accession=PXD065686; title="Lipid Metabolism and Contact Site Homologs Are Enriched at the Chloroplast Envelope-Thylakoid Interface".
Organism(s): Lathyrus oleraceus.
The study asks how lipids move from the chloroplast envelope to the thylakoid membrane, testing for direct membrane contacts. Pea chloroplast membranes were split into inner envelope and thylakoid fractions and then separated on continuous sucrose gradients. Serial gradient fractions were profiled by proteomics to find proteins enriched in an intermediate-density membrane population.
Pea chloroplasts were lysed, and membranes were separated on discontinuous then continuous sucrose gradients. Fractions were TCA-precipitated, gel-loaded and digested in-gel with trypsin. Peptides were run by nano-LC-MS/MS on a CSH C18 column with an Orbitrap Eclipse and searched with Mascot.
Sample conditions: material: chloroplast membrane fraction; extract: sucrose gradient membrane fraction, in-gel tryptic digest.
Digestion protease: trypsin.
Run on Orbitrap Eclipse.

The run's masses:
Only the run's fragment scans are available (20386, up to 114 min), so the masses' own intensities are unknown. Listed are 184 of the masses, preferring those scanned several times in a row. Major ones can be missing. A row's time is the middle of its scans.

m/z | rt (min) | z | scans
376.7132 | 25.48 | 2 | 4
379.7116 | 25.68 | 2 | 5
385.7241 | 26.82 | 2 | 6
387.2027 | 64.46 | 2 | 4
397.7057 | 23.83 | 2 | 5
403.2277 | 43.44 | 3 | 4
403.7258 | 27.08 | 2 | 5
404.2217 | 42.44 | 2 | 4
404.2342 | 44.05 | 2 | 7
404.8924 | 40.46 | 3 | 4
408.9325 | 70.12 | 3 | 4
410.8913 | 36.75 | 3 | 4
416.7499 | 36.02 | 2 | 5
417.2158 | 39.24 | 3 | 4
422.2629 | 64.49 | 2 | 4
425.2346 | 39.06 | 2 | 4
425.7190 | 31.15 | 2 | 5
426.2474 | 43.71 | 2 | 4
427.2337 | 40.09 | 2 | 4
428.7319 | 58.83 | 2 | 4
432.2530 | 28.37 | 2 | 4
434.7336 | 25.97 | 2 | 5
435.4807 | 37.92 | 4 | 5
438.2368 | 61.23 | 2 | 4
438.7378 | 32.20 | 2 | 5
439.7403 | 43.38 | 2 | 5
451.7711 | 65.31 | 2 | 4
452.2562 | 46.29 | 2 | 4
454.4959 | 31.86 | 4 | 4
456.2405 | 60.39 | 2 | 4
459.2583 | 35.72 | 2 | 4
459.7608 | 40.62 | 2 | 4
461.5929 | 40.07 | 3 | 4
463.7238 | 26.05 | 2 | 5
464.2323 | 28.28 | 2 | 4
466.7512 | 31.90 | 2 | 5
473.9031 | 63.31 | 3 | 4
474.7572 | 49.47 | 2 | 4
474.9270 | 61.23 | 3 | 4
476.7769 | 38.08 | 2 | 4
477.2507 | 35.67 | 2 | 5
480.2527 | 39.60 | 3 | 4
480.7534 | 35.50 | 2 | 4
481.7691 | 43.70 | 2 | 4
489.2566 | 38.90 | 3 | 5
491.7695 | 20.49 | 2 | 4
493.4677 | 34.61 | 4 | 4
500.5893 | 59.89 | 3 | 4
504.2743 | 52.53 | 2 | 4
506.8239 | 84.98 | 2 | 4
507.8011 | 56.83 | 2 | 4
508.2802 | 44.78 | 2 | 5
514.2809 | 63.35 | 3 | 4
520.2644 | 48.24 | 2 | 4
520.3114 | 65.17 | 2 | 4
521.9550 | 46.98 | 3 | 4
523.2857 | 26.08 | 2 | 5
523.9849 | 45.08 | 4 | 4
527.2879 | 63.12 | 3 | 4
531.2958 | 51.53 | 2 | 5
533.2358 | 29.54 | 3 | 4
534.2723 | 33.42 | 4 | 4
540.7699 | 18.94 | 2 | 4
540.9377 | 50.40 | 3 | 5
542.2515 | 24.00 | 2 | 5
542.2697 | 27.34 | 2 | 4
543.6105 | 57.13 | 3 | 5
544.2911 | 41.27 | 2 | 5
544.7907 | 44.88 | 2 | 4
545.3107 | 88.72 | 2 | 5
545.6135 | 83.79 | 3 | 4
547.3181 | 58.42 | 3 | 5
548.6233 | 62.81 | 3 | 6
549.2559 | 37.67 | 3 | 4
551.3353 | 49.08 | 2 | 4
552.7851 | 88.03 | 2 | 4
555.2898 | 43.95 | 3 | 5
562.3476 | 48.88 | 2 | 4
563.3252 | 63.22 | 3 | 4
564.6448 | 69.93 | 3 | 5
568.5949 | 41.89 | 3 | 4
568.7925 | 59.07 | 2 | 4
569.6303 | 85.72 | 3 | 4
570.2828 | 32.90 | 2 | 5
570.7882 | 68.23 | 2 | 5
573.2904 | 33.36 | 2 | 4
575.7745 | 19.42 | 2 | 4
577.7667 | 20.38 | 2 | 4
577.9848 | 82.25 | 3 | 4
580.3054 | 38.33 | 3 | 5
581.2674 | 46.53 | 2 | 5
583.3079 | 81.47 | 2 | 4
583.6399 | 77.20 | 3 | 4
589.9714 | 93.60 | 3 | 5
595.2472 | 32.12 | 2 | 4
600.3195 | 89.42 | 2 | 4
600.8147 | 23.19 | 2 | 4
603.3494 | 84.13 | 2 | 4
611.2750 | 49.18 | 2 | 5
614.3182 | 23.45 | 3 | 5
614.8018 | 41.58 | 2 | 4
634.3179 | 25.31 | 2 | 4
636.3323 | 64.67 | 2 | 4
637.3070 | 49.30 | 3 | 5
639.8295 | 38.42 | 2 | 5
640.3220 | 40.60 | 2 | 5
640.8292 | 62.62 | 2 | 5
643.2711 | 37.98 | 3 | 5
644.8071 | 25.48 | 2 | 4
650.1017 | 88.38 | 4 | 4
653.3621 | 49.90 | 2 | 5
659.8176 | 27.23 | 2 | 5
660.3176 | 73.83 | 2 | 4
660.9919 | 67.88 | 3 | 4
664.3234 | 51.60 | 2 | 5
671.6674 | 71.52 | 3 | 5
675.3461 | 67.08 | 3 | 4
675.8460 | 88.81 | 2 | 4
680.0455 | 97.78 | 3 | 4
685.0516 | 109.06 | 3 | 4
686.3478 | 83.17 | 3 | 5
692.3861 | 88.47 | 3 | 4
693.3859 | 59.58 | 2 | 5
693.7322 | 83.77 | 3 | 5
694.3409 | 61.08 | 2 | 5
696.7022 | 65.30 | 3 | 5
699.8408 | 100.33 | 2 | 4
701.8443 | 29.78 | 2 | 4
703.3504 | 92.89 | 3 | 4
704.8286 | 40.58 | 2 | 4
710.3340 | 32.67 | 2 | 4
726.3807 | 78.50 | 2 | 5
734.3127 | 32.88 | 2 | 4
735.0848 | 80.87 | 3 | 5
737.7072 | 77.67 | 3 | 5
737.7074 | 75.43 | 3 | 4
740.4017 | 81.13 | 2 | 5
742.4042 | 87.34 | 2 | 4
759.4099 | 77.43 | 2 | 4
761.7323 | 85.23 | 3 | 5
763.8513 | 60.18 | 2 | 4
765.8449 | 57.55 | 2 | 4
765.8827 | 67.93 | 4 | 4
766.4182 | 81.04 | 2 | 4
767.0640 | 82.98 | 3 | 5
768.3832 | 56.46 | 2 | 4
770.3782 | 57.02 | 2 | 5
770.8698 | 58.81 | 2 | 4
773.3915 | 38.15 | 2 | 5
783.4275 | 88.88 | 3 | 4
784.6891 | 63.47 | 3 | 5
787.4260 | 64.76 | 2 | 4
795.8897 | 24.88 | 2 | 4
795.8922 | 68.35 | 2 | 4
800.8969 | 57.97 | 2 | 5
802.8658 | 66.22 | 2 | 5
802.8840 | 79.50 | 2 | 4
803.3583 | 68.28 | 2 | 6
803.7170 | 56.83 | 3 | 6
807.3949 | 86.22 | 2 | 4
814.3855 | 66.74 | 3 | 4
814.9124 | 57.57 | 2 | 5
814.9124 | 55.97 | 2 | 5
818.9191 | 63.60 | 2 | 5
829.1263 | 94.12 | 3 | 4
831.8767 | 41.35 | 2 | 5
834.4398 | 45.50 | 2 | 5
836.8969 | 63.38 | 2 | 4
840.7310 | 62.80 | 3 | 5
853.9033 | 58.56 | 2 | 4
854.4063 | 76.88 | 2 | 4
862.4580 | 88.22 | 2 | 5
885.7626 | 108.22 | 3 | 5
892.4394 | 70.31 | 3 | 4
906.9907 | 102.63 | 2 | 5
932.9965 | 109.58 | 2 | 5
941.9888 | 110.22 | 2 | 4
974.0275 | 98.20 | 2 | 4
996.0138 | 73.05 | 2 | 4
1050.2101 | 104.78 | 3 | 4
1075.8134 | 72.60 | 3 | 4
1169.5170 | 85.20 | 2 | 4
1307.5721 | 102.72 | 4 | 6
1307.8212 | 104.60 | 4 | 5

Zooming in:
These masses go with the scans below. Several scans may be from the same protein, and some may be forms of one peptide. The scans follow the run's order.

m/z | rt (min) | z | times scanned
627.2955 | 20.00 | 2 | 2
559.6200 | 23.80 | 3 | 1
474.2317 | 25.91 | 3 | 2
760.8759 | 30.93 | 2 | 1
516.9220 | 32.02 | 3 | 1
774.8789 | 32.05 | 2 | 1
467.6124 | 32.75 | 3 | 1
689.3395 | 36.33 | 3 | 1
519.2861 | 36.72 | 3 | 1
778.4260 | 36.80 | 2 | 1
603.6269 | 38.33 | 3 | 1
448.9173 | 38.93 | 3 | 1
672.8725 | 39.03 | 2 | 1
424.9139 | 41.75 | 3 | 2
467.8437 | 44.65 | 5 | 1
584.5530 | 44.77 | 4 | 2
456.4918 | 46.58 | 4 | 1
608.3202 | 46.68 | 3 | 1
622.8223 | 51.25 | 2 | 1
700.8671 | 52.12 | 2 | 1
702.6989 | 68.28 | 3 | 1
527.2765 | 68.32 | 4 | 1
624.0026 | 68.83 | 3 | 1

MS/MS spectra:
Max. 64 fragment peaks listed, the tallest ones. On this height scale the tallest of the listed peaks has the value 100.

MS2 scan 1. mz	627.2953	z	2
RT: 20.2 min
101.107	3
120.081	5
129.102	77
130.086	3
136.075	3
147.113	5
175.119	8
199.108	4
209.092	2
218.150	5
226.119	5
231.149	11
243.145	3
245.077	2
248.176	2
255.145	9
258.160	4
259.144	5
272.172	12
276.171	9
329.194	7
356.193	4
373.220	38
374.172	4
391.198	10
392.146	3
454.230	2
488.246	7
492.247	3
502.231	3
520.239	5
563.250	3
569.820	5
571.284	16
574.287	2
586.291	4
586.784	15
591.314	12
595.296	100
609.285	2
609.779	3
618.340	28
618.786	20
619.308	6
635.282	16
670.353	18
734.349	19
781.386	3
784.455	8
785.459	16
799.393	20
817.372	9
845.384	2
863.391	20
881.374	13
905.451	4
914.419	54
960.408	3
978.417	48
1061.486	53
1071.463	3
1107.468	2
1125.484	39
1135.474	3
Proposed peptides:
#1 KFDEVM[+15.9949]DTPR 99%
Protein: Acetyl-coenzyme A carboxylase carboxyl transferase subunit alpha, chloroplastic (ACCA, Q41008)
Ions assigned:
101.107: a1
120.081: imm. F
175.119: y1
248.176: a2
255.145: y2-NH3
258.160: b2-H2O
259.144: b2-NH3
272.172: y2
276.171: b2
356.193: y3-NH3
373.220: y3
374.172: b3-NH3
391.198: b3
392.146: internal FDE
488.246: y4
492.247: a4
502.231: b4-H2O
520.239: b4
563.250: y9(2+)
571.284: y5-CH4SO
591.314: a5
595.296: precursor-CH4SO(2+)
618.786: precursor-NH3(2+)
619.308: b5
635.282: y5
670.353: y6-CH4SO
734.349: y6
799.393: y7-CH4SO
817.372: b7-CH4SO
845.384: y7-H2O
863.391: y7
881.374: b7
914.419: y8-CH4SO
960.408: y8-H2O
978.417: y8
1061.486: y9-CH4SO
1107.468: y9-H2O
1125.484: y9

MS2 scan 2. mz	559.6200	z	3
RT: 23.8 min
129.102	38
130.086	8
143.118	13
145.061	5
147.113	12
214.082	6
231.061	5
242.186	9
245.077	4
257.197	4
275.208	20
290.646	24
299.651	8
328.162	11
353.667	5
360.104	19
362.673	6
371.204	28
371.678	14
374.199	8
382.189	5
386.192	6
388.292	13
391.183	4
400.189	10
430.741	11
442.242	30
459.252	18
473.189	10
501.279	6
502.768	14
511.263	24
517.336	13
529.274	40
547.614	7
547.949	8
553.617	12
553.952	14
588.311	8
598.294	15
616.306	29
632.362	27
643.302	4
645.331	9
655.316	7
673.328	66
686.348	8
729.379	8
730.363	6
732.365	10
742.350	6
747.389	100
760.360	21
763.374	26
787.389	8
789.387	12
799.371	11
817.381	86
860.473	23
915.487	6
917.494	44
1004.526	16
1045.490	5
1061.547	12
Proposed peptides:
#1 RVDASSGSGLDDELKK 99%
Protein: Acetyl-coenzyme A carboxylase carboxyl transferase subunit alpha, chloroplastic (ACCA, Q41008)
Ions assigned:
129.102: y1-H2O
130.086: y1-NH3
145.061: internal SG
147.113: y1
231.061: internal DD
242.186: internal LK
245.077: internal DE
257.197: y2-H2O
275.208: y2
299.651: b6-H2O(2+)
328.162: b7-H2O(2+)
360.104: internal DDE
371.204: b3
371.678: b8-H2O(2+)
374.199: y6(2+)
388.292: y3
400.189: b9-H2O(2+)
430.741: y7(2+)
442.242: b4
459.252: y8(2+)
473.189: internal LDDE
501.279: a5
502.768: y9(2+)
511.263: b5-H2O
517.336: y4
529.274: b5
553.617: precursor-H2O(3+)
553.952: precursor-H2O(3+)+i
588.311: a6
598.294: b6-H2O
616.306: b6
632.362: y5
645.331: a7
655.316: b7-H2O
673.328: b7
729.379: y6-H2O
730.363: y6-NH3
732.365: a8
742.350: b8-H2O
747.389: y6
760.360: b8
789.387: a9
799.371: b9-H2O
817.381: b9
860.473: y7
917.494: y8
1004.526: y9
1045.490: b11
1061.547: y10

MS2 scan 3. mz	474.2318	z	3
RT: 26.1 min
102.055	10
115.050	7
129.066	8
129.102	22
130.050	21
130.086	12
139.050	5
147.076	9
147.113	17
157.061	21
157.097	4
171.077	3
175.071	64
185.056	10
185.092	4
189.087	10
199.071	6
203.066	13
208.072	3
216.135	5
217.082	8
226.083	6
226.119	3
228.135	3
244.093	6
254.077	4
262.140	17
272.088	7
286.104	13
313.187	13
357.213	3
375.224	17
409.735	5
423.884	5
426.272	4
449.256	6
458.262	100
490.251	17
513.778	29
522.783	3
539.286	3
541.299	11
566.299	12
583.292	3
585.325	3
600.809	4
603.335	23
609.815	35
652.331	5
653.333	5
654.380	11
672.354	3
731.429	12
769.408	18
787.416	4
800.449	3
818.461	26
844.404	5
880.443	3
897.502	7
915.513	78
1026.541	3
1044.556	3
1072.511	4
Proposed peptides:
#1 DSSSEPSKLDLDK 99%
Protein: Acetyl-coenzyme A carboxylase carboxyl transferase subunit alpha, chloroplastic (ACCA, Q41008)
Ions assigned:
102.055: imm. E
129.102: y1-H2O
130.086: y1-NH3
147.113: y1
157.097: internal PS-CO
175.071: a2
185.056: b2-H2O
185.092: internal PS
189.087: internal SE-CO
199.071: internal SE-H2O
203.066: b2
216.135: internal SK
217.082: internal SE
262.140: y2
272.088: b3-H2O
313.187: internal PSK
357.213: y3-H2O
375.224: y3
409.735: y7(2+)
426.272: internal PSKL
449.256: y8-H2O(2+)
458.262: y8(2+)
490.251: y4
513.778: y9-H2O(2+)
522.783: y9(2+)
541.299: internal PSKLD
566.299: y10(2+)
585.325: y5-H2O
600.809: y11-H2O(2+)
603.335: y5
609.815: y11(2+)
653.333: y12(2+)
654.380: internal PSKLDL
731.429: y6
800.449: y7-H2O
818.461: y7
897.502: y8-H2O
915.513: y8
1026.541: y9-H2O
1044.556: y9

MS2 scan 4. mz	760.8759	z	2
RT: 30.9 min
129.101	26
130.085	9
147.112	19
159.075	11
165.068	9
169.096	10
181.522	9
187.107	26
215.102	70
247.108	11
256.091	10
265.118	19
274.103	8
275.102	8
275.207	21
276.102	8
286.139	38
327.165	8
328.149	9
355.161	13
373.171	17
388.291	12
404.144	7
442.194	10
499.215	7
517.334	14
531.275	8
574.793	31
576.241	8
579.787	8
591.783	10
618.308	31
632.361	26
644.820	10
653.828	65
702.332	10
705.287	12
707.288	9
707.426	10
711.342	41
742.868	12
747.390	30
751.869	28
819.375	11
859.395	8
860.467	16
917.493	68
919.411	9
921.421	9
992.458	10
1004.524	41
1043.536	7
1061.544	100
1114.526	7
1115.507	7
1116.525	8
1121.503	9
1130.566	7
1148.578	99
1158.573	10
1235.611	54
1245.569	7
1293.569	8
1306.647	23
Against scan 2, the neutral mass is about 156.10 Da lighter. Recurring here: that scan's y3, y4, y5, y6, y7, y8, y9 and y10. Shifted by that mass: that scan's b3 to 215.102 (b2 here), b4 to 286.139 (b3 here), b5 to 373.171 (b4 here).
Proposed peptides:
#1 VDASSGSGLDDELKK 99%
Protein: Acetyl-coenzyme A carboxylase carboxyl transferase subunit alpha, chloroplastic (ACCA, Q41008)
Ions assigned:
129.101: y1-H2O
130.085: y1-NH3
147.112: y1
159.075: internal AS
187.107: a2
215.102: b2
256.091: internal DAS-H2O
274.103: internal DAS
275.207: y2
286.139: b3
355.161: b4-H2O
373.171: b4
388.291: y3
442.194: b5-H2O
499.215: b6-H2O
517.334: y4
531.275: y10(2+)
574.793: y11(2+)
618.308: y12(2+)
632.361: y5
644.820: y13-H2O(2+)
653.828: y13(2+)
702.332: y14-H2O(2+)
711.342: y14(2+)
747.390: y6
751.869: precursor-H2O(2+)
860.467: y7
917.493: y8
1004.524: y9
1043.536: y10-H2O
1061.544: y10
1130.566: y11-H2O
1148.578: y11
1235.611: y12
1306.647: y13

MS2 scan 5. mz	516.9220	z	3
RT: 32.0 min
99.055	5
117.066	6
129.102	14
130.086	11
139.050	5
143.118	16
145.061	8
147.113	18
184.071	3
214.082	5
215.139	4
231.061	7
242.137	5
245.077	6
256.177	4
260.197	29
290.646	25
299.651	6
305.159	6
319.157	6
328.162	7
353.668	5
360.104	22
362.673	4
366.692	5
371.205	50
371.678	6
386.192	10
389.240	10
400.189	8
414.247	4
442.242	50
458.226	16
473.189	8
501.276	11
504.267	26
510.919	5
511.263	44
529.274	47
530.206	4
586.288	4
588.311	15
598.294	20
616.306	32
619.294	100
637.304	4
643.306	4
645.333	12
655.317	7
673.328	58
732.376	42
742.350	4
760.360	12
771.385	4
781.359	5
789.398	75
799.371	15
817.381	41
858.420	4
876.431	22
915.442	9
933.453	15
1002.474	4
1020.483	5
Relative to scan 2, this peptide measures about 128.09 Da lighter. Recurring here: scan 2's b3, b4, b5, b6, b7, b8, b9 and y1. Shifted by that mass: that scan's y3 to 260.197 (y2 here), y4 to 389.240 (y3 here), y5 to 504.267 (y4 here), y6 to 619.294 (y5 here), y7 to 732.376 (y6 here).
Proposed peptides:
#1 RVDASSGSGLDDELK 99%
Protein: Acetyl-coenzyme A carboxylase carboxyl transferase subunit alpha, chloroplastic (ACCA, Q41008)
Ions assigned:
117.066: internal SG-CO
129.102: y1-H2O
130.086: y1-NH3
145.061: internal SG
147.113: y1
231.061: internal DD
245.077: internal DE
256.177: b2
260.197: y2
299.651: b6-H2O(2+)
328.162: b7-H2O(2+)
360.104: internal DDE
366.692: y6(2+)
371.205: b3
371.678: b8-H2O(2+)
389.240: y3
400.189: b9-H2O(2+)
414.247: a4
442.242: b4
458.226: y9-H2O(2+)
473.189: internal LDDE
501.276: a5
504.267: y4
510.919: precursor-H2O(3+)
511.263: b5-H2O
529.274: b5
588.311: a6
598.294: b6-H2O
616.306: b6
619.294: y5
645.333: a7
655.317: b7-H2O
673.328: b7
732.376: y6
742.350: b8-H2O
760.360: b8
771.385: y7-H2O
789.398: y7
799.371: b9-H2O
817.381: b9
858.420: y8-H2O
876.431: y8
915.442: y9-H2O
933.453: y9
1002.474: y10-H2O
1020.483: y10

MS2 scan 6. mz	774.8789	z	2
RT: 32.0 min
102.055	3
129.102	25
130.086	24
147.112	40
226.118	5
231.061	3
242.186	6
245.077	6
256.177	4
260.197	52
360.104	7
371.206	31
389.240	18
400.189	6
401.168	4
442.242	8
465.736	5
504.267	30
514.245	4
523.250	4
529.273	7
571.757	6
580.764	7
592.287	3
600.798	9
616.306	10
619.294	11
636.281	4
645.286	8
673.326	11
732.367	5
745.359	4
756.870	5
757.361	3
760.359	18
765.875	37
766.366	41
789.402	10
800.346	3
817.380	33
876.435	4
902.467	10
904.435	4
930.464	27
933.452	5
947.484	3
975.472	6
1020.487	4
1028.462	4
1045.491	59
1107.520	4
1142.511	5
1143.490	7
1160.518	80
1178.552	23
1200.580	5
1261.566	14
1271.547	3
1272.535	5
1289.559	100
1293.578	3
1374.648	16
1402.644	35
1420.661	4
Same neutral mass as scan 5, in a different charge state and at about the same time. Shared peaks include scan 5's y2, y3, y4, y5, y7, y8, y9 and y10.
Proposed peptides:
#1 RVDASSGSGLDDELK 99%
Protein: Acetyl-coenzyme A carboxylase carboxyl transferase subunit alpha, chloroplastic (ACCA, Q41008)
Ions assigned:
102.055: imm. E
129.102: y1-H2O
130.086: y1-NH3
147.112: y1
231.061: internal DD
242.186: y2-H2O
245.077: internal DE
256.177: b2
260.197: y2
360.104: internal DDE
371.206: b3
389.240: y3
400.189: b9-H2O(2+)
401.168: internal GLDD
442.242: b4
465.736: b10(2+)
504.267: y4
514.245: b11-H2O(2+)
523.250: b11(2+)
529.273: b5
571.757: b12-H2O(2+)
580.764: b12(2+)
616.306: b6
619.294: y5
636.281: b13-H2O(2+)
645.286: b13(2+)
673.326: b7
732.367: a8
760.359: b8
765.875: precursor-H2O(2+)
766.366: precursor-NH3(2+)
789.402: y7
800.346: b9-NH3
817.380: b9
876.435: y8
902.467: a10
930.464: b10
933.452: y9
1020.487: y10
1028.462: b11-NH3
1045.491: b11
1107.520: y11
1142.511: b12-H2O
1143.490: b12-NH3
1160.518: b12
1178.552: y12
1261.566: a13
1271.547: b13-H2O
1272.535: b13-NH3
1289.559: b13
1293.578: y13
1374.648: y14-H2O
1402.644: b14

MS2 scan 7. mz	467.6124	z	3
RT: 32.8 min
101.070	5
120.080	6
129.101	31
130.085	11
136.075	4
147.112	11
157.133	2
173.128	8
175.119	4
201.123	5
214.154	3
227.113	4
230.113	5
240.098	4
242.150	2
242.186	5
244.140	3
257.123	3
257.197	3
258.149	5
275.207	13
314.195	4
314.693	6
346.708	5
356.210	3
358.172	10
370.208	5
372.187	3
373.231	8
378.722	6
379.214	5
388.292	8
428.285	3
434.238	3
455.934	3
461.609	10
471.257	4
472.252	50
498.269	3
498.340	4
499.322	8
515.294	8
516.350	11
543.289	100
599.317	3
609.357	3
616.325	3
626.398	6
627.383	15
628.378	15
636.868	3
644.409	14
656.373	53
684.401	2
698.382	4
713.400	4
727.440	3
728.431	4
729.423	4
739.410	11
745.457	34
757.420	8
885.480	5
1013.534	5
Proposed peptides:
#1 SRIDALTQQIKK 99%
Protein: Acetyl-coenzyme A carboxylase carboxyl transferase subunit alpha, chloroplastic (ACCA, Q41008)
Ions assigned:
101.070: imm. Q
129.101: y1-H2O
130.085: y1-NH3
147.112: y1
214.154: internal QI-CO
227.113: b2-NH3
230.113: internal TQ
242.150: internal QI
242.186: internal IK
244.140: b2
257.123: internal QQ
257.197: y2-H2O
275.207: y2
314.195: y5-NH3(2+)
358.172: internal TQQ
370.208: b7-H2O(2+)
373.231: y6(2+)
379.214: b7(2+)
388.292: y3
434.238: b8-H2O(2+)
461.609: precursor-H2O(3+)
471.257: internal LTQQ
472.252: b4
498.269: b9-H2O(2+)
498.340: y4-H2O
499.322: y4-NH3
515.294: a5
516.350: y4
543.289: b5
627.383: y5-NH3
628.378: a6
644.409: y5
656.373: b6
727.440: y6-H2O
728.431: y6-NH3
729.423: a7
739.410: b7-H2O
745.457: y6
757.420: b7
885.480: b8
1013.534: b9

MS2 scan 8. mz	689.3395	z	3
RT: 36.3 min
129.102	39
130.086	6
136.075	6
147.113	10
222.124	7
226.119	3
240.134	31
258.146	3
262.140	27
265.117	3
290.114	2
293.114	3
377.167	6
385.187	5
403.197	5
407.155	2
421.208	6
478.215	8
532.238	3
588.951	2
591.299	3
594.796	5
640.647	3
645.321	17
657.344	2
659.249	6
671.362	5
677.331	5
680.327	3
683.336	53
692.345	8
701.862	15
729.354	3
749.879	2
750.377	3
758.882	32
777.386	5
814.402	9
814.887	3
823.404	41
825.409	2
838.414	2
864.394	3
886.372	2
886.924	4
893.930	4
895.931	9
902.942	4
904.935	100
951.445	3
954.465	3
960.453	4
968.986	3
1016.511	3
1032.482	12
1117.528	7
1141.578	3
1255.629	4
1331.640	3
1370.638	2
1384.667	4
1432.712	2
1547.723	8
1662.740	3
Proposed peptides:
#1 EKYENLTRPAGDTLTDDK 99%
Protein: Acetyl-coenzyme A carboxylase carboxyl transferase subunit alpha, chloroplastic (ACCA, Q41008)
Ions assigned:
129.102: y1-H2O
130.086: y1-NH3
136.075: imm. Y
147.113: y1
226.119: internal PAG
240.134: b2-H2O
258.146: b2
262.140: y2
265.117: internal YE-CO
293.114: internal YE
377.167: y3
403.197: b3-H2O
407.155: internal YEN
421.208: b3
478.215: y4
532.238: b4-H2O
591.299: y5
594.796: y11(2+)
645.321: y12(2+)
683.336: precursor-H2O(3+)
692.345: y6
701.862: y13(2+)
729.354: b13-H2O(2+)
749.879: y14-H2O(2+)
750.377: y14-NH3(2+)
758.882: y14(2+)
777.386: b6
814.402: y15-H2O(2+)
814.887: y15-NH3(2+)
823.404: y15(2+)
864.394: y8
893.930: b16-H2O(2+)
895.931: y16-H2O(2+)
902.942: b16(2+)
904.935: y16(2+)
951.445: b17-H2O(2+)
960.453: b17(2+)
968.986: y17(2+)
1016.511: b8-H2O
1032.482: y10

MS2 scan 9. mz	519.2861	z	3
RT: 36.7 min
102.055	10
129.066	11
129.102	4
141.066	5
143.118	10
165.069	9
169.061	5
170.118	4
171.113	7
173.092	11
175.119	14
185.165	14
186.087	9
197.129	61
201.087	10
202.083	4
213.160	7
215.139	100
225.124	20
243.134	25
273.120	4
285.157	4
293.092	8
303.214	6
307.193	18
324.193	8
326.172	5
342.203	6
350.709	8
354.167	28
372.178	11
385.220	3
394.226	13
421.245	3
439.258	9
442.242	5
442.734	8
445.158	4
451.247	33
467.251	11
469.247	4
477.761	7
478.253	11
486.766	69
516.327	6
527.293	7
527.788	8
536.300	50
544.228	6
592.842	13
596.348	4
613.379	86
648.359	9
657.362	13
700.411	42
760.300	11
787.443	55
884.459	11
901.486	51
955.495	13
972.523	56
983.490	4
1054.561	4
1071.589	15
Proposed peptides:
#1 EIEIVANSSPNVKR 99%
Protein: Acetyl-coenzyme A carboxylase carboxyl transferase subunit alpha, chloroplastic (ACCA, Q41008)
Ions assigned:
102.055: a1
143.118: internal VA-CO
171.113: internal VA
175.119: y1
185.165: internal IV-CO
186.087: internal AN
202.083: internal NS
213.160: internal IV
215.139: a2
225.124: b2-H2O
243.134: b2
273.120: internal ANS
285.157: internal VAN
303.214: y2
307.193: y5(2+)
324.193: internal EIV-H2O
342.203: internal EIV
350.709: y6(2+)
354.167: b3-H2O
372.178: b3
385.220: y7-H2O(2+)
394.226: y7(2+)
442.242: y8-H2O(2+)
442.734: y8-NH3(2+)
451.247: y8(2+)
467.251: b4-H2O
477.761: y9-H2O(2+)
478.253: y9-NH3(2+)
486.766: y9(2+)
516.327: y4
527.293: y10-H2O(2+)
527.788: y10-NH3(2+)
536.300: y10(2+)
592.842: y11(2+)
596.348: y5-NH3
613.379: y5
648.359: y12-H2O(2+)
657.362: y12(2+)
700.411: y6
787.443: y7
884.459: y8-NH3
901.486: y8
955.495: y9-NH3
972.523: y9
1054.561: y10-NH3
1071.589: y10

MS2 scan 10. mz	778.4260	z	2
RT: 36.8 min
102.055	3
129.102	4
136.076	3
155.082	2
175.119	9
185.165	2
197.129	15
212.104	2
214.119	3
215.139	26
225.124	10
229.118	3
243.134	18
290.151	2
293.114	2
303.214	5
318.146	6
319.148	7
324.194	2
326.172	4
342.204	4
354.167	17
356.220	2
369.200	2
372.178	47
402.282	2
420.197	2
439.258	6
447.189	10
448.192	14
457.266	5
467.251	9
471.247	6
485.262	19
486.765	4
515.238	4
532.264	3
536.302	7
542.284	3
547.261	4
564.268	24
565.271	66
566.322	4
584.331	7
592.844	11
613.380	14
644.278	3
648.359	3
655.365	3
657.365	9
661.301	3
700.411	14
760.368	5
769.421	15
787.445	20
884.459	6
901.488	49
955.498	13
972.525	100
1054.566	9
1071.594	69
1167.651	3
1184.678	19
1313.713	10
Same neutral mass as scan 9, in a different charge state and at about the same time. Recurring here: scan 9's y7, y8, y9, y9(2+), y10, y10(2+), y11(2+) and y12(2+).
Proposed peptides:
#1 EIEIVANSSPNVKR 99%
Protein: Acetyl-coenzyme A carboxylase carboxyl transferase subunit alpha, chloroplastic (ACCA, Q41008)
Ions assigned:
102.055: a1
175.119: y1
212.104: internal PN
214.119: internal NV
215.139: a2
225.124: b2-H2O
243.134: b2
303.214: y2
324.194: internal EIV-H2O
342.204: internal EIV
354.167: b3-H2O
356.220: internal IEI
372.178: b3
402.282: y3
457.266: a4
467.251: b4-H2O
485.262: b4
486.765: y9(2+)
536.302: y10(2+)
566.322: b5-H2O
584.331: b5
592.844: y11(2+)
613.380: y5
648.359: y12-H2O(2+)
655.365: b6
657.365: y12(2+)
700.411: y6
787.445: y7
884.459: y8-NH3
901.488: y8
955.498: y9-NH3
972.525: y9
1054.566: y10-NH3
1071.594: y10
1167.651: y11-NH3
1184.678: y11
1313.713: y12

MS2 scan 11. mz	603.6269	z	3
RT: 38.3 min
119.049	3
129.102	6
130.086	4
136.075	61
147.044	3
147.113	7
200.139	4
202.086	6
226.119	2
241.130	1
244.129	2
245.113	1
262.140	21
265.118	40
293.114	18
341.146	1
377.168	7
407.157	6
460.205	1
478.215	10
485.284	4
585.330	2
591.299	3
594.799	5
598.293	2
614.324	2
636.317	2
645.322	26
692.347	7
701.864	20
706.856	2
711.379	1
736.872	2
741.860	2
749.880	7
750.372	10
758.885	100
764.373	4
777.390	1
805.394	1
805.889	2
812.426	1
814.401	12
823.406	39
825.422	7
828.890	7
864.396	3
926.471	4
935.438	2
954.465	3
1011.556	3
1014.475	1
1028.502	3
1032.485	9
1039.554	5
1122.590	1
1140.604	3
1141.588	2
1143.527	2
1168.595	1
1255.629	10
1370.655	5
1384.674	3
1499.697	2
Compared with scan 8, the neutral mass is about 257.14 Da lighter. The peaks in common include that scan's y6, y8, y10, y11(2+), y12(2+), y13(2+), y14(2+) and y15(2+).
Proposed peptides:
#1 YENLTRPAGDTLTDDK 99%
Protein: Acetyl-coenzyme A carboxylase carboxyl transferase subunit alpha, chloroplastic (ACCA, Q41008)
Ions assigned:
129.102: y1-H2O
130.086: y1-NH3
136.075: imm. Y
147.113: y1
226.119: internal PAG
244.129: y2-H2O
245.113: y2-NH3
262.140: y2
265.118: a2
293.114: b2
341.146: internal PAGD
377.168: y3
407.157: b3
460.205: y4-H2O
478.215: y4
485.284: internal NLTR
591.299: y5
594.799: y11(2+)
636.317: y12-H2O(2+)
645.322: y12(2+)
692.347: y6
701.864: y13(2+)
749.880: y14-H2O(2+)
750.372: y14-NH3(2+)
758.885: y14(2+)
777.390: b6
814.401: y15-H2O(2+)
823.406: y15(2+)
864.396: y8
935.438: y9
1014.475: y10-H2O
1032.485: y10

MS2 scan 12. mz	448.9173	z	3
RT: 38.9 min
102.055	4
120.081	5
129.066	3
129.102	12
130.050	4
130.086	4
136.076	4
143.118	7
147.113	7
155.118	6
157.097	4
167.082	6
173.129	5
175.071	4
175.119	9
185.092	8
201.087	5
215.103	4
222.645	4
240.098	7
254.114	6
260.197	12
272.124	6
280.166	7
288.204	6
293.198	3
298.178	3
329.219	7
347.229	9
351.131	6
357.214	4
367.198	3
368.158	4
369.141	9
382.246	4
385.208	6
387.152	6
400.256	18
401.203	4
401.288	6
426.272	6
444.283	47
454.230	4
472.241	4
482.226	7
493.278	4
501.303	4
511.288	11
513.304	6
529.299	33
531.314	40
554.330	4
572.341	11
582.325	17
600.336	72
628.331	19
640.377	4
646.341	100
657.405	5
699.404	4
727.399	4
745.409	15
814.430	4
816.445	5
Proposed peptides:
#1 KSLAEAVDSPSLK 99%
Protein: Acetyl-coenzyme A carboxylase carboxyl transferase subunit alpha, chloroplastic (ACCA, Q41008)
Ions assigned:
102.055: imm. E
129.102: y1-H2O
130.086: y1-NH3
147.113: y1
157.097: internal SP-CO
167.082: internal SP-H2O
185.092: internal SP
201.087: internal AE
215.103: internal VD
222.645: y4(2+)
254.114: internal AEA-H2O
260.197: y2
272.124: internal AEA
280.166: internal PSL-H2O
298.178: internal PSL
329.219: b3
347.229: y3
382.246: b4-H2O
385.208: internal LAEA
387.152: internal DSPS
400.256: b4
401.203: internal SLAE
426.272: y4-H2O
444.283: y4
501.303: a5
511.288: b5-H2O
513.304: y5-H2O
529.299: b5
531.314: y5
572.341: a6
582.325: b6-H2O
600.336: b6
628.331: y6-H2O
646.341: y6
699.404: b7
727.399: y7-H2O
745.409: y7
814.430: b8
816.445: y8

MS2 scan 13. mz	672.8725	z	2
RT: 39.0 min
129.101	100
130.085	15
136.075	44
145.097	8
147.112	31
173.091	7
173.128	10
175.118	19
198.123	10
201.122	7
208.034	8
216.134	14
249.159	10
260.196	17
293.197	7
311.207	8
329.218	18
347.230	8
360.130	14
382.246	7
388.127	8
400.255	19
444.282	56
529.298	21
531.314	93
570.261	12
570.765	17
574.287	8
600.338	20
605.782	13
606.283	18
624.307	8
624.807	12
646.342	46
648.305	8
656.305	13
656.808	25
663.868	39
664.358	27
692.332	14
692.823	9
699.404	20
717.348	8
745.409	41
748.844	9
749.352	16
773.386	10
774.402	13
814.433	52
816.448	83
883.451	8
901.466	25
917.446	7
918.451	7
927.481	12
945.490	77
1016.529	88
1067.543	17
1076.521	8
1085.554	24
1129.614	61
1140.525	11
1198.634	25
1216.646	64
The same neutral mass as scan 12, in a different charge state and at about the same time. The peaks in common include that scan's y1, y2, y3, y4, y5, y6, y7 and y8.
Proposed peptides:
#1 KSLAEAVDSPSLK 99%
Protein: Acetyl-coenzyme A carboxylase carboxyl transferase subunit alpha, chloroplastic (ACCA, Q41008)
Ions assigned:
129.101: y1-H2O
130.085: y1-NH3
147.112: y1
173.128: internal SL-CO
198.123: b2-H2O
201.122: internal SL
216.134: b2
260.196: y2
311.207: b3-H2O
329.218: b3
347.230: y3
382.246: b4-H2O
400.255: b4
444.282: y4
529.298: b5
531.314: y5
600.338: b6
646.342: y6
663.868: precursor-H2O(2+)
664.358: precursor-NH3(2+)
699.404: b7
745.409: y7
814.433: b8
816.448: y8
883.451: b9-H2O
901.466: b9
927.481: y9-H2O
945.490: y9
1016.529: y10
1067.543: b11-H2O
1085.554: b11
1129.614: y11
1198.634: b12
1216.646: y12

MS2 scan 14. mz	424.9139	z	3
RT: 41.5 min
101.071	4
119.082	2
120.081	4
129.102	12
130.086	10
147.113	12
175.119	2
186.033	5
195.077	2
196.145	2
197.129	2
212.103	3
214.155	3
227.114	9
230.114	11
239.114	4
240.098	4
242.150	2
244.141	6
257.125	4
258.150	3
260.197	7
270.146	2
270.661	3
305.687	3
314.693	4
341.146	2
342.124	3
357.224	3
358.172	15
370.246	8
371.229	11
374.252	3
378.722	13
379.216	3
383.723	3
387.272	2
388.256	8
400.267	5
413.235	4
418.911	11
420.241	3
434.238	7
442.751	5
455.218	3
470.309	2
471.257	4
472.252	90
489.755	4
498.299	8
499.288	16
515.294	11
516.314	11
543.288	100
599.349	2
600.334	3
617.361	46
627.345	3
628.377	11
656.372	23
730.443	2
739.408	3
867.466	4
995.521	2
Relative to scan 7, the neutral mass is about 128.10 Da lighter. Recurring here: scan 7's b2, b4, b5, b6, b7(2+) and y1. Moved by the same mass: scan 7's y3 to 260.197 (y2 here), y4 to 388.256 (y3 here), y5 to 516.314 (y4 here), y6 to 617.361 (y5 here).
Proposed peptides:
#1 SRIDALTQQIK 99%
Protein: Acetyl-coenzyme A carboxylase carboxyl transferase subunit alpha, chloroplastic (ACCA, Q41008)
Ions assigned:
101.071: imm. Q
129.102: y1-H2O
130.086: y1-NH3
147.113: y1
212.103: internal TQ-H2O
214.155: internal QI-CO
227.114: b2-NH3
230.114: internal TQ
242.150: internal QI
244.141: b2
257.125: internal QQ
260.197: y2
357.224: b3
358.172: internal TQQ
370.246: y3-H2O
371.229: y3-NH3
379.216: b7(2+)
388.256: y3
418.911: precursor-H2O(3+)
434.238: b8-H2O(2+)
471.257: internal LTQQ
472.252: b4
499.288: y4-NH3
515.294: a5
516.314: y4
543.288: b5
599.349: y5-H2O
600.334: y5-NH3
617.361: y5
628.377: a6
656.372: b6
730.443: y6
739.408: b7-H2O
867.466: b8-H2O
995.521: b9-H2O

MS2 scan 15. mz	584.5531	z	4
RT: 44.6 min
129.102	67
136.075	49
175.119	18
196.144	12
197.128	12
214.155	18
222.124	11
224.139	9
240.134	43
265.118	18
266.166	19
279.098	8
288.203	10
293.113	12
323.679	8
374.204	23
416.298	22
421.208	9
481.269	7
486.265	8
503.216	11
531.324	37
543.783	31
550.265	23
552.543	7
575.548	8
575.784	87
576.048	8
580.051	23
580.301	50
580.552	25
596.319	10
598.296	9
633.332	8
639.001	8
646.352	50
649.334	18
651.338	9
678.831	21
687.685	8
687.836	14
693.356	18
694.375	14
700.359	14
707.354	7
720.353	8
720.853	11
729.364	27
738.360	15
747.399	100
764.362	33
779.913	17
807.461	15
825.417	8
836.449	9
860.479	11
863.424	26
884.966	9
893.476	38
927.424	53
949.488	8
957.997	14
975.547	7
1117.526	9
Against scan 8, the neutral mass is about 269.19 Da heavier. The peaks in common include that scan's b3. Moved by the same mass: that scan's y1 to 416.298 (y3 here), y2 to 531.324 (y4 here), y3 to 646.352 (y5 here), y4 to 747.399 (y6 here), y5 to 860.479 (y7 here).
Proposed peptides:
#1 EKYENLTRPAGDTLTDDKLR 99%
Protein: Acetyl-coenzyme A carboxylase carboxyl transferase subunit alpha, chloroplastic (ACCA, Q41008)
Ions assigned:
136.075: imm. Y
175.119: y1
240.134: b2-H2O
265.118: internal YE-CO
266.166: y4(2+)
288.203: y2
293.113: internal YE
323.679: y5(2+)
374.204: y6(2+)
416.298: y3
421.208: b3
481.269: y8(2+)
531.324: y4
580.051: precursor-H2O(4+)
580.301: precursor-NH3(4+)
580.552: precursor-NH3(4+)+i
639.001: y17(3+)
646.352: y5
651.338: y12(2+)
678.831: b12-H2O(2+)
687.836: b12(2+)
693.356: y18(3+)
738.360: b13(2+)
747.399: y6
779.913: y14(2+)
836.449: y15(2+)
860.479: y7
884.966: y16-NH3(2+)
893.476: y16(2+)
949.488: y17-NH3(2+)
957.997: y17(2+)
Another precursor seems to contribute: QLYDVM[+15.9949]VER/2 at m/z 584.79, with y4 550.265, y5 649.334, y6 764.362, y7 927.424

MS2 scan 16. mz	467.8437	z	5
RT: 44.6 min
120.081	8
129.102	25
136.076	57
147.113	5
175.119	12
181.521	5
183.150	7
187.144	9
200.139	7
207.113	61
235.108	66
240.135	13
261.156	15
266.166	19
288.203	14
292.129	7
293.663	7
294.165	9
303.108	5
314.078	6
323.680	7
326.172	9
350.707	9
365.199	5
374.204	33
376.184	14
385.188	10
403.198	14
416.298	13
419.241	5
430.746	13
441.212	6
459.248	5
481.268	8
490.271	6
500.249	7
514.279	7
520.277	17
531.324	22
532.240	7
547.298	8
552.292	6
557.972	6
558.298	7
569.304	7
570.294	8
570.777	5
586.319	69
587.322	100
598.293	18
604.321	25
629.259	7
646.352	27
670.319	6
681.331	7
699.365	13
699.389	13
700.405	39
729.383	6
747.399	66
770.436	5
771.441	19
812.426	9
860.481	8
Same neutral mass as scan 15, in a different charge state and at about the same time. Shared peaks include scan 15's y4, y4(2+), y5, y5(2+), y6, y6(2+), y7 and y8(2+).
Proposed peptides:
#1 EKYENLTRPAGDTLTDDKLR 99%
Protein: Acetyl-coenzyme A carboxylase carboxyl transferase subunit alpha, chloroplastic (ACCA, Q41008)
Ions assigned:
136.076: imm. Y
175.119: y1
200.139: y3-NH3(2+)
240.135: b2-H2O
266.166: y4(2+)
288.203: y2
323.680: y5(2+)
365.199: y6-H2O(2+)
374.204: y6(2+)
403.198: b3-H2O
416.298: y3
430.746: y7(2+)
481.268: y8(2+)
520.277: y14(3+)
531.324: y4
532.240: b4-H2O
557.972: y15(3+)
646.352: y5
729.383: y13(2+)
747.399: y6
860.481: y7

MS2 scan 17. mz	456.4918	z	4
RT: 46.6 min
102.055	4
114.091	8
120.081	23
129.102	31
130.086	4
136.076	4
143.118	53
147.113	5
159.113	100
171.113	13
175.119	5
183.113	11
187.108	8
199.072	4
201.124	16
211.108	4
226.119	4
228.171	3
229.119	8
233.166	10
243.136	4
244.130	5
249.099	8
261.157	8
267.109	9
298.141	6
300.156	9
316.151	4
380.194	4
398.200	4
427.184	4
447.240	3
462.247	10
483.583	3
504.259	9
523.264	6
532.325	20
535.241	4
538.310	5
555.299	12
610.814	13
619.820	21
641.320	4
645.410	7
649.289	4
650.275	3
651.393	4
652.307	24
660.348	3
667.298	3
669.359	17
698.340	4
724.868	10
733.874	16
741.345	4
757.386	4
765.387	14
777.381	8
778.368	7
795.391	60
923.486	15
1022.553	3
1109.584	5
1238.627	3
Proposed peptides:
#1 SVGLEVESVKPGHGWNK 99%
Protein: Acetyl-coenzyme A carboxylase carboxyl transferase subunit alpha, chloroplastic (ACCA, Q41008)
Ions assigned:
102.055: imm. E
129.102: y1-H2O
130.086: y1-NH3
143.118: internal GL-CO
147.113: y1
159.113: a2
171.113: internal GL
187.108: b2
201.124: internal EV-CO
211.108: internal EV-H2O
226.119: b3-H2O
228.171: internal VK
229.119: internal EV
243.136: internal LE
244.130: b3
261.157: y2
298.141: internal VES-H2O
300.156: internal GLE
316.151: internal VES
398.200: y7(2+)
447.240: y3
462.247: y8(2+)
504.259: y4
535.241: internal PGHGW
555.299: y10(2+)
610.814: y11-H2O(2+)
619.820: y11(2+)
641.320: y5
649.289: internal PGHGWN
660.348: b13(2+)
669.359: y12(2+)
698.340: y6
724.868: y13-H2O(2+)
733.874: y13(2+)
778.368: y7-NH3
795.391: y7
923.486: y8
1022.553: y9
1109.584: y10
1238.627: y11

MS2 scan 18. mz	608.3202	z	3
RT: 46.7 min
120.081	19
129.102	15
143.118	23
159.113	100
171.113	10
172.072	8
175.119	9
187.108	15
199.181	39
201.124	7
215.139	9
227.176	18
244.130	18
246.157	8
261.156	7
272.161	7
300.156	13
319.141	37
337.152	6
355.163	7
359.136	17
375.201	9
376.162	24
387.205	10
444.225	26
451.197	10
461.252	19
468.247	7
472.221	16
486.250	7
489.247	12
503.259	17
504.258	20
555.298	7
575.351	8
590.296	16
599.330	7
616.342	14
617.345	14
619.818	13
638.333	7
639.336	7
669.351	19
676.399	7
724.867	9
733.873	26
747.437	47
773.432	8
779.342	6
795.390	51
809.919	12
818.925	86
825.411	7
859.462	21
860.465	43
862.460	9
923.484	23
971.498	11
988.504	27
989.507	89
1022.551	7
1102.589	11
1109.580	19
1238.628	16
Same neutral mass as scan 17, in a different charge state and at about the same time. Recurring here: scan 17's y8, y9, y10, y10(2+), y11, y11(2+), y12(2+) and y13(2+).
Proposed peptides:
#1 SVGLEVESVKPGHGWNK 99%
Protein: Acetyl-coenzyme A carboxylase carboxyl transferase subunit alpha, chloroplastic (ACCA, Q41008)
Ions assigned:
129.102: y1-H2O
143.118: internal GL-CO
159.113: a2
171.113: internal GL
187.108: b2
244.130: b3
261.156: y2
300.156: internal GLE
468.247: b5-H2O
486.250: y4-H2O
504.258: y4
555.298: y10(2+)
619.818: y11(2+)
669.351: y12(2+)
724.867: y13-H2O(2+)
733.873: y13(2+)
795.390: y7
809.919: y15-H2O(2+)
818.925: y15(2+)
859.462: y16-H2O(2+)
923.484: y8
1022.551: y9
1109.580: y10
1238.628: y11

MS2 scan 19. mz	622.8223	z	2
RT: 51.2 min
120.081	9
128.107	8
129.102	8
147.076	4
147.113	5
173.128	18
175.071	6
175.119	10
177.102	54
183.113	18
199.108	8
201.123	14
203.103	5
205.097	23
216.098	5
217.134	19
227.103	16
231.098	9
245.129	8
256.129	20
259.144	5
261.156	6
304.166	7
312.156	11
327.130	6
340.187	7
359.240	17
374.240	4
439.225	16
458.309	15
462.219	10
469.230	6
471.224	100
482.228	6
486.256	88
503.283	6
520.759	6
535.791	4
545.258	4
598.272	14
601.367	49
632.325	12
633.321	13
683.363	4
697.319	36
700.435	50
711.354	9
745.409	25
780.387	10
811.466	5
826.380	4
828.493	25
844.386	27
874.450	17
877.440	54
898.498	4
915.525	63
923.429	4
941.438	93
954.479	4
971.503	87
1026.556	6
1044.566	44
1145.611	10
Proposed peptides:
#1 SSVPEIEELNK 99%
Protein: Acetyl-coenzyme A carboxylase carboxyl transferase subunit alpha, chloroplastic (ACCA, Q41008)
Ions assigned:
129.102: y1-H2O
147.076: a2
147.113: y1
175.071: b2
256.129: b3-H2O
261.156: y2
340.187: internal PEI
374.240: y3
469.230: internal PEIE
482.228: b5-H2O
486.256: y8(2+)
503.283: y4
535.791: y9(2+)
598.272: internal PEIEE
632.325: y5
711.354: internal PEIEEL
745.409: y6
874.450: y7
954.479: y8-NH3
971.503: y8
Another precursor seems to contribute: GFVPFSQM[+15.9949]STK/2 at m/z 622.80, with b2 205.097, b3 304.166, y6 697.319, y7 844.386, y8 941.438

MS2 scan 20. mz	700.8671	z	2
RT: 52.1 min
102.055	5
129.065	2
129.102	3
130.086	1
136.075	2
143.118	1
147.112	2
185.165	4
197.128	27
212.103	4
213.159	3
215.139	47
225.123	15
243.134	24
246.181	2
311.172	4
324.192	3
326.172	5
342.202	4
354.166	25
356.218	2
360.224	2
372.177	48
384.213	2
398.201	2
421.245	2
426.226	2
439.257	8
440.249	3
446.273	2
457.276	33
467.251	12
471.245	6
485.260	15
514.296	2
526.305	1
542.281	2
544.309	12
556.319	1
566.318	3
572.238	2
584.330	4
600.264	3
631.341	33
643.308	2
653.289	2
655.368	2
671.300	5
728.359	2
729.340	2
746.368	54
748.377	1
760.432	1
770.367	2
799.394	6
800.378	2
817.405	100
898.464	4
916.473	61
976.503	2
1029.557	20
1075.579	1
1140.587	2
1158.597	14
Relative to scan 9, the neutral mass is about 155.12 Da lighter. Shared peaks include that scan's b2 and b3. Shifted by that mass: that scan's y8 to 746.368 (y7 here), y9 to 817.405 (y8 here), y10 to 916.473 (y9 here).
Proposed peptides:
#1 EIEIVAN[+0.9840]SSPNVK 99%
Protein: Acetyl-coenzyme A carboxylase carboxyl transferase subunit alpha, chloroplastic (ACCA, Q41008)
Ions assigned:
102.055: a1
129.102: y1-H2O
130.086: y1-NH3
147.112: y1
185.165: internal IV-CO
212.103: internal PN
213.159: internal IV
215.139: a2
225.123: b2-H2O
243.134: b2
246.181: y2
311.172: internal PNV
324.192: internal EIV-H2O
342.202: internal EIV
354.166: b3-H2O
356.218: internal IEI
360.224: y3
372.177: b3
398.201: internal SPNV
440.249: y4-NH3
457.276: y4
467.251: b4-H2O
485.260: b4
544.309: y5
566.318: b5-H2O
584.330: b5
631.341: y6
655.368: b6
728.359: y7-H2O
729.340: y7-NH3
746.368: y7
799.394: y8-H2O
800.378: y8-NH3
817.405: y8
898.464: y9-H2O
916.473: y9
1029.557: y10
1140.587: y11-H2O
1158.597: y11

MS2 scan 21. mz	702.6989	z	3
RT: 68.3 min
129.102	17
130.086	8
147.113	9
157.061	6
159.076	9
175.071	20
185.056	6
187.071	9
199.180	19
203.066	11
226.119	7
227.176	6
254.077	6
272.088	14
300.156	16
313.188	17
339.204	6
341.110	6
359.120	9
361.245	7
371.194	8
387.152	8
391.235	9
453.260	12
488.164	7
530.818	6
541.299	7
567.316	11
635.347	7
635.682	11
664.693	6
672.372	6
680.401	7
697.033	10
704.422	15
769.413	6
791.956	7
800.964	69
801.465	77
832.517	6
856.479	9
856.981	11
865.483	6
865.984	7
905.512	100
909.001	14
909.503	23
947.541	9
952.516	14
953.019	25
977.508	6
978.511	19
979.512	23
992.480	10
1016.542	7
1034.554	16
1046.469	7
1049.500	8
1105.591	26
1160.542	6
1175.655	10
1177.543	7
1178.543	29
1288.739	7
Compared with scan 3, this peptide measures about 685.40 Da heavier. Shared peaks include that scan's b2 and y1. Shifted by that mass, divided by the ion's charge: scan 3's y2 to 947.541 (y8 here), y4 to 1175.655 (y10 here), y5 to 1288.739 (y11 here), y8(2+) to 800.964 (y14(2+) here), y9(2+) to 865.483 (y15(2+) here).
Proposed peptides:
#1 DSSSEPSKLDLDKTIETLK 99%
Protein: Acetyl-coenzyme A carboxylase carboxyl transferase subunit alpha, chloroplastic (ACCA, Q41008)
Ions assigned:
129.102: y1-H2O
130.086: y1-NH3
147.113: y1
175.071: a2
185.056: b2-H2O
203.066: b2
272.088: b3-H2O
313.188: internal PSK
359.120: b4-H2O
361.245: y3
488.164: b5-H2O
530.818: y9(2+)
541.299: internal PSKLD
635.347: y17(3+)
635.682: y17(3+)+i
704.422: y6
791.956: y14-H2O(2+)
800.964: y14(2+)
801.465: y14(2+)+i
832.517: y7
856.479: y15-H2O(2+)
856.981: y15-H2O(2+)+i
865.483: y15(2+)
865.984: y15(2+)+i
909.001: y16(2+)
909.503: y16(2+)+i
947.541: y8
952.516: y17(2+)
953.019: y17(2+)+i
1046.469: b10
1175.655: y10
1288.739: y11
Another precursor seems to contribute: GEIAEPQISFVSK/2 at m/z 702.87, with b2 187.071, b3 300.156, b4 371.194, y5 567.316, y6 680.401, y8 905.512, y9 1034.554, y10 1105.591

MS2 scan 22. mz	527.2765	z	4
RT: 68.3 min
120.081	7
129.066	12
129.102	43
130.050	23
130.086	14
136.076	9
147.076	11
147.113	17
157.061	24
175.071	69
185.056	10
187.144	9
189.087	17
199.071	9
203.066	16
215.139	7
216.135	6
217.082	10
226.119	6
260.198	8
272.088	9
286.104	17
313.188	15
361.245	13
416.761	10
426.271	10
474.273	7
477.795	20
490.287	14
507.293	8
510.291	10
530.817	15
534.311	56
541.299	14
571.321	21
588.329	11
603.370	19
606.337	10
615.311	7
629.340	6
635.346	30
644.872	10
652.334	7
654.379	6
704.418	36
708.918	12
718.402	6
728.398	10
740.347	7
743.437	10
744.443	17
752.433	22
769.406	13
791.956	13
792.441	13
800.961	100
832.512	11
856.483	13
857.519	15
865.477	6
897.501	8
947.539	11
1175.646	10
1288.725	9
Same neutral mass as scan 21, in a different charge state and at about the same time. Recurring here: scan 21's y7, y8, y9(2+), y10, y11, y14(2+), y15(2+) and y17(3+).
Proposed peptides:
#1 DSSSEPSKLDLDKTIETLK 99%
Protein: Acetyl-coenzyme A carboxylase carboxyl transferase subunit alpha, chloroplastic (ACCA, Q41008)
Ions assigned:
129.102: y1-H2O
130.086: y1-NH3
147.113: y1
175.071: a2
185.056: b2-H2O
187.144: internal TI-CO
189.087: internal SE-CO
199.071: internal SE-H2O
203.066: b2
215.139: internal TI
216.135: internal SK
217.082: internal SE
260.198: y2
272.088: b3-H2O
313.188: internal PSK
361.245: y3
416.761: y7(2+)
426.271: internal PSKL
474.273: y8(2+)
490.287: y4
530.817: y9(2+)
534.311: y14(3+)
541.299: internal PSKLD
588.329: y10(2+)
603.370: y5
606.337: y16(3+)
635.346: y17(3+)
644.872: y11(2+)
654.379: internal PSKLDL
704.418: y6
708.918: y12(2+)
752.433: y13(2+)
791.956: y14-H2O(2+)
792.441: y14-NH3(2+)
800.961: y14(2+)
832.512: y7
856.483: y15-H2O(2+)
865.477: y15(2+)
947.539: y8
1175.646: y10
1288.725: y11

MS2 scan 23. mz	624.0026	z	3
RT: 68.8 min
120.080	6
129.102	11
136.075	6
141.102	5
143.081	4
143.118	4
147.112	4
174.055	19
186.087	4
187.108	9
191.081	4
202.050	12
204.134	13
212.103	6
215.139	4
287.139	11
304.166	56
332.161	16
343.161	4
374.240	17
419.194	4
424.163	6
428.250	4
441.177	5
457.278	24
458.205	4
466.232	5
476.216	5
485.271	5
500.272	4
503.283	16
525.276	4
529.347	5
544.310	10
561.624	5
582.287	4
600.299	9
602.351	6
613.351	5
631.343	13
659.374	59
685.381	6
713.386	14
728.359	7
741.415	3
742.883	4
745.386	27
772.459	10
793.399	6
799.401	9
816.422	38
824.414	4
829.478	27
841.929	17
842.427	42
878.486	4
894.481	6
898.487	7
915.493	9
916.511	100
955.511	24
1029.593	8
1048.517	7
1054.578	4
Against scan 20, this peptide measures about 469.27 Da heavier. Recurring here: scan 20's y1, y4, y5 and y6.
Proposed peptides:
#1 DVQKEIEIVANSSPNVK 99%
Protein: Acetyl-coenzyme A carboxylase carboxyl transferase subunit alpha, chloroplastic (ACCA, Q41008)
Ions assigned:
129.102: y1-H2O
147.112: y1
187.108: a2
343.161: b3
457.278: y4
485.271: internal VQKE
500.272: internal KEIE
544.310: y5
582.287: b5-H2O
600.299: b5
631.343: y6
713.386: b6
728.359: y7-NH3
745.386: y7
799.401: y8-NH3
816.422: y8
824.414: b7-H2O
842.427: b7
915.493: y9
955.511: b8
1054.578: b9

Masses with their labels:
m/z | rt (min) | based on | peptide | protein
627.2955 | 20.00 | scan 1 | KFDEVM[+15.9949]DTPR | ACCA
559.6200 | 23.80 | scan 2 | RVDASSGSGLDDELKK | ACCA
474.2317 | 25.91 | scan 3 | DSSSEPSKLDLDK | ACCA
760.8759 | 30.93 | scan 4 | VDASSGSGLDDELKK | ACCA
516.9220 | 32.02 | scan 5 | RVDASSGSGLDDELK | ACCA
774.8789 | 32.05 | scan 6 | RVDASSGSGLDDELK | ACCA
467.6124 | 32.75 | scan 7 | SRIDALTQQIKK | ACCA
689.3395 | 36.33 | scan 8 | EKYENLTRPAGDTLTDDK | ACCA
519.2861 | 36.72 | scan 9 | EIEIVANSSPNVKR | ACCA
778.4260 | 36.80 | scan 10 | EIEIVANSSPNVKR | ACCA
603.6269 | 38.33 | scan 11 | YENLTRPAGDTLTDDK | ACCA
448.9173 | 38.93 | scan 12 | KSLAEAVDSPSLK | ACCA
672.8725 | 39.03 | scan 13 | KSLAEAVDSPSLK | ACCA
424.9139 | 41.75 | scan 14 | SRIDALTQQIK | ACCA
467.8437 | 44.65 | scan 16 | EKYENLTRPAGDTLTDDKLR | ACCA
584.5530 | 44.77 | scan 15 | EKYENLTRPAGDTLTDDKLR | ACCA
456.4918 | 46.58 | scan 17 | SVGLEVESVKPGHGWNK | ACCA
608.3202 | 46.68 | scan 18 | SVGLEVESVKPGHGWNK | ACCA
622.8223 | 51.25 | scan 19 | SSVPEIEELNK | ACCA
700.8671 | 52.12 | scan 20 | EIEIVAN[+0.9840]SSPNVK | ACCA
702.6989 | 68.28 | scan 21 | DSSSEPSKLDLDKTIETLK | ACCA
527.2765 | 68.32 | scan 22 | DSSSEPSKLDLDKTIETLK | ACCA
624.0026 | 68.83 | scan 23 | DVQKEIEIVANSSPNVK | ACCA

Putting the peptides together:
- Scans 1, 2, 3, 4, 5, 6, 7, 8, 9, 10, 11, 12, 13, 14, 15, 16, 17, 18, 19, 20, 21, 22 and 23: 17 peptides of Acetyl-coenzyme A carboxylase carboxyl transferase subunit alpha, chloroplastic (ACCA, Q41008). These scans cover residues 570-588, 698-707, 721-736, 755-800 and 822-865 of its 875 residues.